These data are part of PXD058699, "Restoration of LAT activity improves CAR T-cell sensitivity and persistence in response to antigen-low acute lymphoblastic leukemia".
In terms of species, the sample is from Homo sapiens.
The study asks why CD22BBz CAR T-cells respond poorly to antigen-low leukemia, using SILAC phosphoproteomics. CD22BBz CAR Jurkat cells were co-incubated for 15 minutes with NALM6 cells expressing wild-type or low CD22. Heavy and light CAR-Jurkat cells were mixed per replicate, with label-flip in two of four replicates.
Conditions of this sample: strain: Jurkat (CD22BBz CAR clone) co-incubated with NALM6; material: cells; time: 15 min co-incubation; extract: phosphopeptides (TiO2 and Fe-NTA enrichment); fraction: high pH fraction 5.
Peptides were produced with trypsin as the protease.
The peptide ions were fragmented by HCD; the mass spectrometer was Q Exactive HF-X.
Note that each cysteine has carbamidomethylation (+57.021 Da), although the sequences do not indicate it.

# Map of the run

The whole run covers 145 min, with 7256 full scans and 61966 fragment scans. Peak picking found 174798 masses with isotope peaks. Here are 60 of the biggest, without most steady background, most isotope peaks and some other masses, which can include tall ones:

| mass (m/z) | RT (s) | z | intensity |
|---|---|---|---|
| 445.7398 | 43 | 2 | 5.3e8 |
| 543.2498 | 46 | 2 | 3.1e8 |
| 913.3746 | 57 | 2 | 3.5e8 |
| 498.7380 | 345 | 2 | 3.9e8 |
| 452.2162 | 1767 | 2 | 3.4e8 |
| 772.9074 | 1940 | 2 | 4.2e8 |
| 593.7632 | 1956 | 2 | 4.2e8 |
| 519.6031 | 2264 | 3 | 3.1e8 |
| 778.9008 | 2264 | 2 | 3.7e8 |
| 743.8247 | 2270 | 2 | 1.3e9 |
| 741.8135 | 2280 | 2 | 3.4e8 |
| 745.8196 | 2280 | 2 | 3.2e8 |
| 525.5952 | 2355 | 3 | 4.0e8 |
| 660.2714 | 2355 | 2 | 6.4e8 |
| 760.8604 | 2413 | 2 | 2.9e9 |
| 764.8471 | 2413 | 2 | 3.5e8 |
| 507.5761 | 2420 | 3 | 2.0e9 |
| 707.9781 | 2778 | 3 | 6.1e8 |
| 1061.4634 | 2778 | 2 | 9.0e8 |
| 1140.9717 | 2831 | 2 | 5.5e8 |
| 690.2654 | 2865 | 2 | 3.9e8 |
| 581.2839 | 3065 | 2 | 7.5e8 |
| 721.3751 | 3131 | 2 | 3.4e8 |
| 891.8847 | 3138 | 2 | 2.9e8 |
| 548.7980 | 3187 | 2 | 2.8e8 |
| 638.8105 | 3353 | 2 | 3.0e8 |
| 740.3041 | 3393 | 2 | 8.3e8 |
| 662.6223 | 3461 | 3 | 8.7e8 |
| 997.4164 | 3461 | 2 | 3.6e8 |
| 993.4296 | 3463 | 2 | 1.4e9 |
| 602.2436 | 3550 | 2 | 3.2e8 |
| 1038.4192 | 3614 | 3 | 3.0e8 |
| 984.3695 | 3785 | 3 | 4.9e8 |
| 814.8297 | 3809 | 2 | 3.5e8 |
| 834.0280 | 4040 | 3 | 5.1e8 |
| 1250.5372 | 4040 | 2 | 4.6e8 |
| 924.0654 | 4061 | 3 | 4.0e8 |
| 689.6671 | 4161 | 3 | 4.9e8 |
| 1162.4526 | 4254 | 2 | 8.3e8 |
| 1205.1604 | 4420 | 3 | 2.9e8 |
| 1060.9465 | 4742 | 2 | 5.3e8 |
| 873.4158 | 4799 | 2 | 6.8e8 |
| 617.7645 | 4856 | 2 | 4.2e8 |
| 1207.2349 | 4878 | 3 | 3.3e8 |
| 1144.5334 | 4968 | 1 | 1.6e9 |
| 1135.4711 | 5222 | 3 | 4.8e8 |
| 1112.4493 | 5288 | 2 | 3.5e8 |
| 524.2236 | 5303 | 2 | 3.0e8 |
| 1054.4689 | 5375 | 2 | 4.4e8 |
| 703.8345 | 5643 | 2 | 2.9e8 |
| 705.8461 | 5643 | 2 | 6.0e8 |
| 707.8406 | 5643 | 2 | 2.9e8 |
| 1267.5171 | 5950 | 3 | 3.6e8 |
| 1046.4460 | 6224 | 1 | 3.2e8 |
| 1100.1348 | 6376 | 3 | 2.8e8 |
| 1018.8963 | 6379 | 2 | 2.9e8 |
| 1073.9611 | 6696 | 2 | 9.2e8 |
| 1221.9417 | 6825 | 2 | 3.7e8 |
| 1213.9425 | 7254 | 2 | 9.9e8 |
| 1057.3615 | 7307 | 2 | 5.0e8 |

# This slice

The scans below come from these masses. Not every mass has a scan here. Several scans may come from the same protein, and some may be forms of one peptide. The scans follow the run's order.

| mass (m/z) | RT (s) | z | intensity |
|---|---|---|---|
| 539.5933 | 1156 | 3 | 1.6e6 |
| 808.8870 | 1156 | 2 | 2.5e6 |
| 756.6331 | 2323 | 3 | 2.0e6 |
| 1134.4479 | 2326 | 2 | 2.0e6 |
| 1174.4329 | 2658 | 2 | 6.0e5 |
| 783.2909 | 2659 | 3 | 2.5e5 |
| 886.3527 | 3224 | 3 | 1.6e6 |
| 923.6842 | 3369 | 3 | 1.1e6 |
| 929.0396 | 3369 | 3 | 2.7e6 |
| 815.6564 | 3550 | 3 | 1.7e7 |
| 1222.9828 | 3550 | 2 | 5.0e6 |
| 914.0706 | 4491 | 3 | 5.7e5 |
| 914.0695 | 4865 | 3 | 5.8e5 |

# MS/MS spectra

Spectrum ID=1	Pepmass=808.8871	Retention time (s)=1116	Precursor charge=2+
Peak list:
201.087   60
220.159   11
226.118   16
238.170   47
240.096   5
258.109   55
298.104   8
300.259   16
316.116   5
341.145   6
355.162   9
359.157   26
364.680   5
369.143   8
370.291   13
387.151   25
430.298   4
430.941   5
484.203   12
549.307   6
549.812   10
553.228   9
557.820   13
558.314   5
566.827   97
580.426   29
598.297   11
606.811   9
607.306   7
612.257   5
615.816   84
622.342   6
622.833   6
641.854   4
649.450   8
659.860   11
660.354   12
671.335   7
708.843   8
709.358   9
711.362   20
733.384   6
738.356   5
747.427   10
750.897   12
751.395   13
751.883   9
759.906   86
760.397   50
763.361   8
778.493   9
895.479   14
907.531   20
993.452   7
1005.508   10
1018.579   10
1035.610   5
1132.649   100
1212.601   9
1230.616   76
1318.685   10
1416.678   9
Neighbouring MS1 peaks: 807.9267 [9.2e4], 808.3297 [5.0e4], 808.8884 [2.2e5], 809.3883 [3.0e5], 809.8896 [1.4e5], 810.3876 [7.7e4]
Best match: AEGEPQEES[Phospho]PLK[Label:2H(4)]SK[Label:2H(4)]
Confidence: 99%
Other possibilities: none close
Explained peaks: 201.087 b2, 220.159 y2-H2O, 226.118 int PQ, 238.170 y2, 240.096 b3-H2O, 258.109 b3, 298.104 int EGE-H2O, 316.116 int EGE, 355.162 int EPQ, 359.157 a4, 369.143 b4-H2O, 370.291 y3, 387.151 b4, 430.298 int PLK[Label:2H(4)]S, 484.203 b5, 566.827 y10-H3PO4^2, 580.426 y5, 606.811 y10-H2O^2, 607.306 y10-NH3^2, 612.257 b6, 615.816 y10^2, 649.450 y6-H3PO4, 659.860 y12-H3PO4^2, 671.335 y11-H2O^2, 708.843 y12^2, 747.427 y6, 759.906 precursor-H3PO4^2, 778.493 y7-H3PO4, 907.531 y8-H3PO4, 1005.508 y8, 1035.610 y9-H3PO4, 1132.649 y10-H3PO4, 1212.601 y10-H2O, 1230.616 y10, 1318.685 y12-H3PO4, 1416.678 y12

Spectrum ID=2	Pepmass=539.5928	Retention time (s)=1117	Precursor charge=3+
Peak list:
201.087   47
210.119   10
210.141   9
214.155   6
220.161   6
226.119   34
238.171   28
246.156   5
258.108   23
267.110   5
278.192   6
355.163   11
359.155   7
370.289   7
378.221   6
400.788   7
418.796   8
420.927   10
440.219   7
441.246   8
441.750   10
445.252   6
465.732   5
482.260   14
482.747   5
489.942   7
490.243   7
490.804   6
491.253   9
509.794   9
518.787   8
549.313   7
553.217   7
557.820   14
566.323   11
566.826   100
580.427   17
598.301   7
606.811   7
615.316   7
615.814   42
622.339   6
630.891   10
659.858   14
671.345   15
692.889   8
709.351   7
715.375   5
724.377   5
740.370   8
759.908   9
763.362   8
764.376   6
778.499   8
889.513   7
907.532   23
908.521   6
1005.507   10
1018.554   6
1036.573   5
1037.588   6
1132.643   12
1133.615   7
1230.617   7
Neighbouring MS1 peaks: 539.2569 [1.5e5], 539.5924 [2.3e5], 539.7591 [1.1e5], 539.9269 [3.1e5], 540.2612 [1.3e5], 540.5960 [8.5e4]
Same neutral mass as scan 1, in a different charge state and at about the same time. Recurring here: scan 1's b2, b3, y2, y3, y5, y8, y10 and y10^2.
Best match: AEGEPQEES[Phospho]PLK[Label:2H(4)]SK[Label:2H(4)]
Confidence: 99%
Other possibilities: none close
Explained peaks: 201.087 b2, 220.161 y2-H2O, 226.119 int PQ, 238.171 y2, 258.108 b3, 355.163 int EPQ, 370.289 y3, 566.826 y10-H3PO4^2, 580.427 y5, 606.811 y10-H2O^2, 615.814 y10^2, 659.858 y12-H3PO4^2, 724.377 y13-H3PO4^2, 907.532 y8-H3PO4, 1005.507 y8, 1132.643 y10-H3PO4, 1230.617 y10

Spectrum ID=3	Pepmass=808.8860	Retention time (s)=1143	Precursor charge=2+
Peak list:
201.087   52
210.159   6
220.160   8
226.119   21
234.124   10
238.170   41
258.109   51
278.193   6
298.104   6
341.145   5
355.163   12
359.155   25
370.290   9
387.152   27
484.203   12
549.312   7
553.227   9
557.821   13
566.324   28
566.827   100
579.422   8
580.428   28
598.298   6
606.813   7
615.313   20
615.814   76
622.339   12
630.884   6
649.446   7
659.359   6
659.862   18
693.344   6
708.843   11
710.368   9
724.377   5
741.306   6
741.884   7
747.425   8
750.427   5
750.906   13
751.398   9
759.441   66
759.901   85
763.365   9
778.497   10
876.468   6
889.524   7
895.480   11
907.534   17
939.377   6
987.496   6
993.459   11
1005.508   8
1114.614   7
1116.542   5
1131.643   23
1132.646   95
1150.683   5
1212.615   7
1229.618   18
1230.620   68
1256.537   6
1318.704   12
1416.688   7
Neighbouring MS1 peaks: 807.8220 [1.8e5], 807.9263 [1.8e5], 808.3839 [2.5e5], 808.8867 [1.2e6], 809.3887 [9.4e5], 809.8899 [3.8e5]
Same neutral mass as scan 2, in a different charge state and at about the same time. The peaks in common include that scan's b2, b3, y2, y3, y5, y8, y10 and y10^2.
Best match: AEGEPQEES[Phospho]PLK[Label:2H(4)]SK[Label:2H(4)]
Confidence: 99%
Other possibilities: none close
Explained peaks: 201.087 b2, 220.160 y2-H2O, 226.119 int PQ, 238.170 y2, 258.109 b3, 355.163 int EPQ, 359.155 a4, 370.290 y3, 387.152 b4, 484.203 b5, 566.827 y10-H3PO4^2, 580.428 y5, 606.813 y10-H2O^2, 615.814 y10^2, 649.446 y6-H3PO4, 659.862 y12-H3PO4^2, 708.843 y12^2, 724.377 y13-H3PO4^2, 741.306 b7, 747.425 y6, 759.901 precursor-H3PO4^2, 778.497 y7-H3PO4, 876.468 y7, 907.534 y8-H3PO4, 939.377 b9-H3PO4, 987.496 y8-H2O, 1005.508 y8, 1116.542 y9-NH3, 1132.646 y10-H3PO4, 1212.615 y10-H2O, 1230.620 y10, 1318.704 y12-H3PO4, 1416.688 y12

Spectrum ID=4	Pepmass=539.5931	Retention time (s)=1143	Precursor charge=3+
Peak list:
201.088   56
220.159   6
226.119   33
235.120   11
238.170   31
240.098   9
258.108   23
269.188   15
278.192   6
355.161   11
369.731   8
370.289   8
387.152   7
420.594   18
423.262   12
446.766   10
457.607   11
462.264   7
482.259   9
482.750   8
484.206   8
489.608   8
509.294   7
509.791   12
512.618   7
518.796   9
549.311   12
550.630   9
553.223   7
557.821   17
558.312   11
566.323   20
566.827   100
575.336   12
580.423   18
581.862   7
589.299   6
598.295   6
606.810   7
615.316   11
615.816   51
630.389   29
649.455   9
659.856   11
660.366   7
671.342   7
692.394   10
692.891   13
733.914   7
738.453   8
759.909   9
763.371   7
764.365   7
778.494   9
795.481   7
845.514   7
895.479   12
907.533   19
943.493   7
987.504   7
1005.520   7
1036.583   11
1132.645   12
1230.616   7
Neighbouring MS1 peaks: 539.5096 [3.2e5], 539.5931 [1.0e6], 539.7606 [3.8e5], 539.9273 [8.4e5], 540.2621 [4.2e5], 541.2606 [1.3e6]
The same neutral mass as scan 3, in a different charge state and at about the same time. Shared peaks include that scan's b4, b5, y2, y3, y5, y8, y10 and y10^2.
Best match: AEGEPQEES[Phospho]PLK[Label:2H(4)]SK[Label:2H(4)]
Confidence: 99%
Other possibilities: none close
Explained peaks: 201.088 b2, 220.159 y2-H2O, 226.119 int PQ, 238.170 y2, 240.098 b3-H2O, 258.108 b3, 355.161 int EPQ, 370.289 y3, 387.152 b4, 484.206 b5, 566.827 y10-H3PO4^2, 580.423 y5, 606.810 y10-H2O^2, 615.816 y10^2, 649.455 y6-H3PO4, 659.856 y12-H3PO4^2, 764.365 y13-H2O^2, 778.494 y7-H3PO4, 907.533 y8-H3PO4, 987.504 y8-H2O, 1005.520 y8, 1132.645 y10-H3PO4, 1230.616 y10

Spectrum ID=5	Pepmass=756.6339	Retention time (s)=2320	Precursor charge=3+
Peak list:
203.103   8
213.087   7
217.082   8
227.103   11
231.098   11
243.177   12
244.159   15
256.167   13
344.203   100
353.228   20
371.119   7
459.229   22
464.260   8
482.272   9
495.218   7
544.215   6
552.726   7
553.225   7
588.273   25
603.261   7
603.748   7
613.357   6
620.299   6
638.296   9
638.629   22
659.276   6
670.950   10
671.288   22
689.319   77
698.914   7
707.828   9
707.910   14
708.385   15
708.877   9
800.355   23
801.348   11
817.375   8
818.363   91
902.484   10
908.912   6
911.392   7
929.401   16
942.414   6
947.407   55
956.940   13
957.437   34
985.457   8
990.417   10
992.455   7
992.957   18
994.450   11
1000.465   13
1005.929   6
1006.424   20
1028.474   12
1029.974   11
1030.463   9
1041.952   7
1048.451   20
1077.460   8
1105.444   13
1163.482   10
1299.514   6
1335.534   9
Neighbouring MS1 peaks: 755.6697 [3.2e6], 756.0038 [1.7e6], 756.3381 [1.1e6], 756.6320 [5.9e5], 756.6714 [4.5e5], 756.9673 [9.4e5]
Best match: QK[Label:2H(4)]FNDS[Phospho]EGDDTEETEDYR[Label:13C(6)]
Confidence: 99%
Other possibilities: none close
Explained peaks: 203.103 int TE-CO, 213.087 int TE-H2O, 217.082 int DT, 231.098 int TE, 243.177 b2-H2O, 244.159 b2-NH3, 344.203 y2, 459.229 y3, 588.273 y4, 620.299 b5-NH3, 689.319 y5, 800.355 y6-H2O, 818.363 y6, 929.401 y7-H2O, 947.407 y7, 1048.451 y8, 1163.482 y9, 1335.534 y11

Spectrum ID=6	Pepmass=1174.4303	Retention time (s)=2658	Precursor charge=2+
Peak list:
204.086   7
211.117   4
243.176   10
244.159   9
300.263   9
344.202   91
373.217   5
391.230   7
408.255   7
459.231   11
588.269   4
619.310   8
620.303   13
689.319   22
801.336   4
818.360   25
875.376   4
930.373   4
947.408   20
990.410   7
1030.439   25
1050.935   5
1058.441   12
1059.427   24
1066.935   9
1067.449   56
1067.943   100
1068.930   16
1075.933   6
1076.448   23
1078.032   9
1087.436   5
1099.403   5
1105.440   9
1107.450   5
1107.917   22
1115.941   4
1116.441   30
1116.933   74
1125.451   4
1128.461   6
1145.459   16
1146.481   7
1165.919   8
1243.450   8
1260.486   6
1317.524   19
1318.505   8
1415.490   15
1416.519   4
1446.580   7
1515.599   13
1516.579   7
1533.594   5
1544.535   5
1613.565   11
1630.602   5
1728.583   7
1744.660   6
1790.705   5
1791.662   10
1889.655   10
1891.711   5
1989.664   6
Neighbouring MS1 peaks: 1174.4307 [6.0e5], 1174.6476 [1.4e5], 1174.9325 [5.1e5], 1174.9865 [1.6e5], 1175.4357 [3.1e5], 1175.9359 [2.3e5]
Against scan 5, this peptide measures about 79.97 Da heavier. Recurring here: that scan's y2, y3, y4, y5, y6 and y7. Shifted by that mass: scan 5's y9 to 1243.450, y11 to 1415.490.
Best match: QK[Label:2H(4)]FNDS[Phospho]EGDDT[Phospho]EETEDYR[Label:13C(6)]
Confidence: 99%
Other possibilities: none close
Explained peaks: 243.176 b2-H2O, 244.159 b2-NH3, 344.202 y2, 391.230 b3-NH3, 408.255 b3, 459.231 y3, 588.269 y4, 619.310 b5-H2O, 620.303 b5-NH3, 689.319 y5, 801.336 y6-NH3, 818.360 y6, 930.373 y7-NH3, 947.408 y7, 1030.439 y8-H3PO4, 1125.451 precursor-H3PO4^2, 1145.459 y9-H3PO4, 1165.919 precursor-NH3^2, 1243.450 y9, 1260.486 y10-H3PO4, 1317.524 y11-H3PO4, 1415.490 y11, 1446.580 y12-H3PO4, 1544.535 y12, 1613.565 y13-H3PO4, 1728.583 y14-H3PO4, 1791.662 b15-H3PO4, 1889.655 b15, 1989.664 y16-H3PO4

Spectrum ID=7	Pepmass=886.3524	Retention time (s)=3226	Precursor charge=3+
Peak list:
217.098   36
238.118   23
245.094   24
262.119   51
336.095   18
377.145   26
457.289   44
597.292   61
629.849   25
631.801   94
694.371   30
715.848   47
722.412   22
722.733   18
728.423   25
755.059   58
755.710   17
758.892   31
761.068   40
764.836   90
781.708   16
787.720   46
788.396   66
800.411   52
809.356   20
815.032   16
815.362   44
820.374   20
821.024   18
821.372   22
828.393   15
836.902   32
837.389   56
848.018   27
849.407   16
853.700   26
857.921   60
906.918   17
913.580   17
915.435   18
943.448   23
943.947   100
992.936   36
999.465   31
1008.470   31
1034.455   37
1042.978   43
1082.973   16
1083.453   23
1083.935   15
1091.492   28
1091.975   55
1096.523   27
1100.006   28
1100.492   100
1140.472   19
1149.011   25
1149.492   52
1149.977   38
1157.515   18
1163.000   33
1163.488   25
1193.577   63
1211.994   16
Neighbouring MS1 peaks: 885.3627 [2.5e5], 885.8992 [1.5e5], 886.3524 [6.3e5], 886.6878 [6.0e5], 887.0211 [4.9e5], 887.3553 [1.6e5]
Best match: FNDS[Phospho]EGDDT[Phospho]EETEDYR[Label:13C(6)]QFR[Label:13C(6)]K[Label:2H(4)]
Confidence: 99%
Other possibilities: none close
Explained peaks: 245.094 b2-NH3, 262.119 b2, 377.145 b3, 457.289 y6^2, 629.849 y9^2, 694.371 y10^2, 758.892 y11^2, 800.411 y12-H3PO4^2, 849.407 y12^2, 853.700 precursor-H3PO4^3, 857.921 y13-H3PO4^2, 906.918 y13^2, 913.580 y6, 915.435 y14-H3PO4^2, 943.947 y15-H3PO4^2, 992.936 y15^2, 1008.470 y16-H3PO4^2, 1091.975 y17-H3PO4^2, 1149.492 y18-H3PO4^2

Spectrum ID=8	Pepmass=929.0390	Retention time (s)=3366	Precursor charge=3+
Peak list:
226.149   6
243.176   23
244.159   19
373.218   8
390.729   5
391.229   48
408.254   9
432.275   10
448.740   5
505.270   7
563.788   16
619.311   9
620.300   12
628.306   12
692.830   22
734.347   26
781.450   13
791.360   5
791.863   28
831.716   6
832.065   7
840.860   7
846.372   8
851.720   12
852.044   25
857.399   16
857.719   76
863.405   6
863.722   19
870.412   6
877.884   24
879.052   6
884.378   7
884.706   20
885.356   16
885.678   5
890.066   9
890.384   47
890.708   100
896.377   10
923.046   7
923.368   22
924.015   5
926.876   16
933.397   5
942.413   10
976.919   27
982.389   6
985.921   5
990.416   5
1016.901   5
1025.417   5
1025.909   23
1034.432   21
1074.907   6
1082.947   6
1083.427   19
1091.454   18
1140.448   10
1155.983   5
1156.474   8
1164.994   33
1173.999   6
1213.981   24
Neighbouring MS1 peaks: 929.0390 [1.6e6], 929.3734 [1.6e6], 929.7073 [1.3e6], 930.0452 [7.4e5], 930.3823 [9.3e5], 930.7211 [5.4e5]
Best match: QK[Label:2H(4)]FNDS[Phospho]EGDDT[Phospho]EETEDYR[Label:13C(6)]QFR[Label:13C(6)]
Confidence: 99%
Other possibilities: none close
Explained peaks: 243.176 b2-H2O, 244.159 b2-NH3, 391.229 y5^2, 408.254 b3, 448.740 y6^2, 505.270 b4-NH3, 563.788 y8^2, 619.311 b5-H2O, 620.300 b5-NH3, 628.306 y9^2, 692.830 y10^2, 734.347 y11-H3PO4^2, 781.450 y5, 791.863 y12-H3PO4^2, 877.884 y14-H3PO4^2, 896.377 precursor-H3PO4^3, 923.368 precursor-NH3^3, 926.876 y14^2, 942.413 y15-H3PO4^2, 982.389 y15-H2O^2, 1025.909 y16-H3PO4^2, 1083.427 y17-H3PO4^2, 1140.448 y18-H3PO4^2, 1213.981 y19-H3PO4^2

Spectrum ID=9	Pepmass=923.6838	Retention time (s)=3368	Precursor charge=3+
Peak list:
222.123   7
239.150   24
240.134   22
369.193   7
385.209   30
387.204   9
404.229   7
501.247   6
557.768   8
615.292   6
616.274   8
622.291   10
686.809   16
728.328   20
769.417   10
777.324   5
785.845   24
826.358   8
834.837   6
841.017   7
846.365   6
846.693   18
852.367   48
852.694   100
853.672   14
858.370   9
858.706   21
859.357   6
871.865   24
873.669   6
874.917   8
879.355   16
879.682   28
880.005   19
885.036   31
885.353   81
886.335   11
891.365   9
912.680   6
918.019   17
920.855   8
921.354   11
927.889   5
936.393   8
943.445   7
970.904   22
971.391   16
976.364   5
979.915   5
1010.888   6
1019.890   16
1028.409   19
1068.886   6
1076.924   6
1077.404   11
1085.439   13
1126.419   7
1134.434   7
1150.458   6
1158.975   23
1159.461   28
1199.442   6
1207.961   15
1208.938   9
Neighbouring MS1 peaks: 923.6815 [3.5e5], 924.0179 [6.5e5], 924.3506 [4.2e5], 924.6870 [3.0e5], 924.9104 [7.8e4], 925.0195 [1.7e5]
Best match: QKFNDS[Phospho]EGDDT[Phospho]EETEDYRQFR
Confidence: 99%
Other possibilities: none close
Explained peaks: 239.150 b2-H2O, 240.134 b2-NH3, 385.209 y5^2, 387.204 b3-NH3, 404.229 b3, 501.247 b4-NH3, 557.768 y8^2, 615.292 b5-H2O, 616.274 b5-NH3, 622.291 y9^2, 686.809 y10^2, 728.328 y11-H3PO4^2, 769.417 y5, 777.324 y11^2, 785.845 y12-H3PO4^2, 834.837 y12^2, 871.865 y14-H3PO4^2, 918.019 precursor-NH3^3, 920.855 y14^2, 921.354 y14^2+i, 936.393 y15-H3PO4^2, 976.364 y15-H2O^2, 1019.890 y16-H3PO4^2, 1068.886 y16^2, 1077.404 y17-H3PO4^2, 1134.434 y18-H3PO4^2, 1207.961 y19-H3PO4^2

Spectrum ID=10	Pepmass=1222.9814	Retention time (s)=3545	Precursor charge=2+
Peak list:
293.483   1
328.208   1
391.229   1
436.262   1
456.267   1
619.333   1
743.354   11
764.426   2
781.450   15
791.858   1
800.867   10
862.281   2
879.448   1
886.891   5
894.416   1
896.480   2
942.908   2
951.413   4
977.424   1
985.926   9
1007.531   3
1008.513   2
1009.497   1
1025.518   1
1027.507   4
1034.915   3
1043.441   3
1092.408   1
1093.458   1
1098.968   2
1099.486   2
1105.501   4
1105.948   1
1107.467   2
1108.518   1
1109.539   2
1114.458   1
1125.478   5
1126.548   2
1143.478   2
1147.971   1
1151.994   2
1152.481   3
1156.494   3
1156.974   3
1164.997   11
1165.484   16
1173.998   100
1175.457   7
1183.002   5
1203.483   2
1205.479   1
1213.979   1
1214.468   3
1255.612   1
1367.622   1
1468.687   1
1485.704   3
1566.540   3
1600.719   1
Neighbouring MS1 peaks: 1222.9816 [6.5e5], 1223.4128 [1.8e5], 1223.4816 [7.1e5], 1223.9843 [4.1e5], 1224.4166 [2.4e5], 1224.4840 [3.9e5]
Compared with scan 7, this peptide measures about 212.09 Da lighter. Shifted by that mass, divided by the ion's charge: that scan's y12^2 to 743.354 (y11^2 here), y13^2 to 800.867 (y12^2 here), y15^2 to 886.891 (y14^2 here).
Best match: FNDS[Phospho]EGDDTEETEDYR[Label:13C(6)]QFR[Label:13C(6)]
Confidence: 99%
Other possibilities: none close
Explained peaks: 328.208 y2, 456.267 y3, 743.354 y11^2, 764.426 y5-NH3, 781.450 y5, 791.858 y12-H2O^2, 800.867 y12^2, 862.281 b8-H3PO4, 879.448 y6-NH3, 886.891 y14^2, 896.480 y6, 942.908 y15-NH3^2, 951.413 y15^2, 985.926 y16-H3PO4^2, 1025.518 y7, 1034.915 y16^2, 1043.441 y17-H3PO4^2, 1109.539 y8-NH3, 1173.998 precursor-H3PO4^2, 1213.979 precursor-H2O^2, 1214.468 precursor-NH3^2, 1255.612 y9, 1367.622 y10-NH3, 1468.687 y11-NH3, 1485.704 y11, 1566.540 b14-H3PO4, 1600.719 y12

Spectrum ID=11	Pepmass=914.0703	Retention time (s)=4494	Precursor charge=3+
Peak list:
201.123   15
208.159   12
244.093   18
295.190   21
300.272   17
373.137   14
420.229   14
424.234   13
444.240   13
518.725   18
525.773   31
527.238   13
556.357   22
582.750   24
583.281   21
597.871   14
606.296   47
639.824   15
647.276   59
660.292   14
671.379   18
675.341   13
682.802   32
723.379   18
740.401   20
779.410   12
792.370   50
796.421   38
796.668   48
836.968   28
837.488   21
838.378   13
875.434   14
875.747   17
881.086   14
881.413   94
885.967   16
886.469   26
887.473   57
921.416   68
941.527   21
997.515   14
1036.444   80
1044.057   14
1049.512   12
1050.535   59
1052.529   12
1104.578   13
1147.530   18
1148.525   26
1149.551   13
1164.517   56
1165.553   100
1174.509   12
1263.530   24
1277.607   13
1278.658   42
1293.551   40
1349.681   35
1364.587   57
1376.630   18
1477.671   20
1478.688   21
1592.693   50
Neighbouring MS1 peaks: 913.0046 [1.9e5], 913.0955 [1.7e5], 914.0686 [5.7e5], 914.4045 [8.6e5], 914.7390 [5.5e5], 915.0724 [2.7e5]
Best match: GR[Label:13C(6)]AEGEWEDQEALDYFS[Phospho]DK[Label:2H(4)]ESGK[Label:2H(4)]
Confidence: 99%
Other possibilities: none close
Explained peaks: 208.159 y2, 244.093 int DQ, 295.190 y3, 373.137 int EDQ, 420.229 b4, 424.234 y4, 444.240 y8-H3PO4^2, 518.725 b9^2, 525.773 y9-H3PO4^2, 556.357 y5, 582.750 b10^2, 583.281 y10-H3PO4^2, 606.296 b6, 639.824 y11-H3PO4^2, 647.276 b11^2, 671.379 y6, 675.341 y12-H3PO4^2, 682.802 b12^2, 740.401 y7-H3PO4, 792.370 b7, 838.378 y7, 881.413 precursor-H3PO4^3, 887.473 y8-H3PO4, 921.416 b8, 1036.444 b9, 1050.535 y9-H3PO4, 1148.525 y9, 1164.517 b10, 1165.553 y10-H3PO4, 1174.509 b20-H3PO4^2, 1263.530 y10, 1278.658 y11-H3PO4, 1293.551 b11, 1349.681 y12-H3PO4, 1364.587 b12, 1376.630 y11, 1477.671 b13, 1592.693 b14

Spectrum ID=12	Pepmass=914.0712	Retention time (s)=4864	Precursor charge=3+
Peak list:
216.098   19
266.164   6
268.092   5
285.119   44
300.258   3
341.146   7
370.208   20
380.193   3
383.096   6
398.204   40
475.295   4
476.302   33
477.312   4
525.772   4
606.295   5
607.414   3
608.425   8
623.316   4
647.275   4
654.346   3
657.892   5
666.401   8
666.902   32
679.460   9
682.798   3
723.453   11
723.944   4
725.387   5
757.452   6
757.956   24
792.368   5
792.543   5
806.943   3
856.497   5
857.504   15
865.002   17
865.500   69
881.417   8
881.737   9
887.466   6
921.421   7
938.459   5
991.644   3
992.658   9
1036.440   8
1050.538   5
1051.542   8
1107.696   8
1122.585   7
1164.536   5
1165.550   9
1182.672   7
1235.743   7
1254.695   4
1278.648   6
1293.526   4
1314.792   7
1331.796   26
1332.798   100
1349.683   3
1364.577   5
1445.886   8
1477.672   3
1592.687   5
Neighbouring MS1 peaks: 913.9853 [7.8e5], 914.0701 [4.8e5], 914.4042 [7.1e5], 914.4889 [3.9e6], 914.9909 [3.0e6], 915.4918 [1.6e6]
Best match: GR[Label:13C(6)]AEGEWEDQEALDYFSDK[Label:2H(4)]ES[Phospho]GK[Label:2H(4)]
Confidence: 50%
Other possibilities: GR[Label:13C(6)]AEGEWEDQEALDYFS[Phospho]DK[Label:2H(4)]ESGK[Label:2H(4)] 30%; none of these 20%
Positional isomers that this scan does not fully resolve.
Explained peaks (first sequence): 525.772 y9-H3PO4^2, 606.295 b6, 647.275 b11^2, 682.798 b12^2, 792.368 b7, 881.417 precursor-H3PO4^3, 887.466 y8-H3PO4, 921.421 b8, 1036.440 b9, 1050.538 y9-H3PO4, 1165.550 y10-H3PO4, 1278.648 y11-H3PO4, 1293.526 b11, 1349.683 y12-H3PO4, 1364.577 b12, 1477.672 b13, 1592.687 b14

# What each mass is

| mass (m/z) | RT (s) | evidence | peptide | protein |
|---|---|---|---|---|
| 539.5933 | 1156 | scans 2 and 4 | AEGEPQEES[Phospho]PLK[Label:2H(4)]SK[Label:2H(4)] | BCLAF1 |
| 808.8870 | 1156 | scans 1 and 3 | AEGEPQEES[Phospho]PLK[Label:2H(4)]SK[Label:2H(4)] | BCLAF1 |
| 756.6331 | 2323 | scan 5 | QK[Label:2H(4)]FNDS[Phospho]EGDDTEETEDYR[Label:13C(6)] | BCLAF1 |
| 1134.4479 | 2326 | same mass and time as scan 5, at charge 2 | QK[Label:2H(4)]FNDS[Phospho]EGDDTEETEDYR[Label:13C(6)] | BCLAF1 |
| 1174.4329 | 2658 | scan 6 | QK[Label:2H(4)]FNDS[Phospho]EGDDT[Phospho]EETEDYR[Label:13C(6)] | BCLAF1 |
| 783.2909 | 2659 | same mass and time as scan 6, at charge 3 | QK[Label:2H(4)]FNDS[Phospho]EGDDT[Phospho]EETEDYR[Label:13C(6)] | BCLAF1 |
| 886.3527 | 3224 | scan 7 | FNDS[Phospho]EGDDT[Phospho]EETEDYR[Label:13C(6)]QFR[Label:13C(6)]K[Label:2H(4)] | BCLAF1 |
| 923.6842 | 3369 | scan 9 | QKFNDS[Phospho]EGDDT[Phospho]EETEDYRQFR | BCLAF1 |
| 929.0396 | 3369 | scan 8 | QK[Label:2H(4)]FNDS[Phospho]EGDDT[Phospho]EETEDYR[Label:13C(6)]QFR[Label:13C(6)] | BCLAF1 |
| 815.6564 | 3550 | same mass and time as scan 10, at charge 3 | FNDS[Phospho]EGDDTEETEDYR[Label:13C(6)]QFR[Label:13C(6)] | BCLAF1 |
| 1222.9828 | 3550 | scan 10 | FNDS[Phospho]EGDDTEETEDYR[Label:13C(6)]QFR[Label:13C(6)] | BCLAF1 |
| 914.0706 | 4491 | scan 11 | GR[Label:13C(6)]AEGEWEDQEALDYFS[Phospho]DK[Label:2H(4)]ESGK[Label:2H(4)] | BCLAF1 |
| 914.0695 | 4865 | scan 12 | GR[Label:13C(6)]AEGEWEDQEALDYFSDK[Label:2H(4)]ES[Phospho]GK[Label:2H(4)] (only a guess) | BCLAF1, if the peptide is right |

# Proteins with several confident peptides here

- Scans 1, 2, 3, 4, 5, 6, 7, 8, 9, 10 and 11: 6 peptides of Bcl-2-associated transcription factor 1 (BCLAF1, Q9NYF8). These scans cover residues 169-182 and 369-413 of its 920 residues. Scan 12 may belong here too.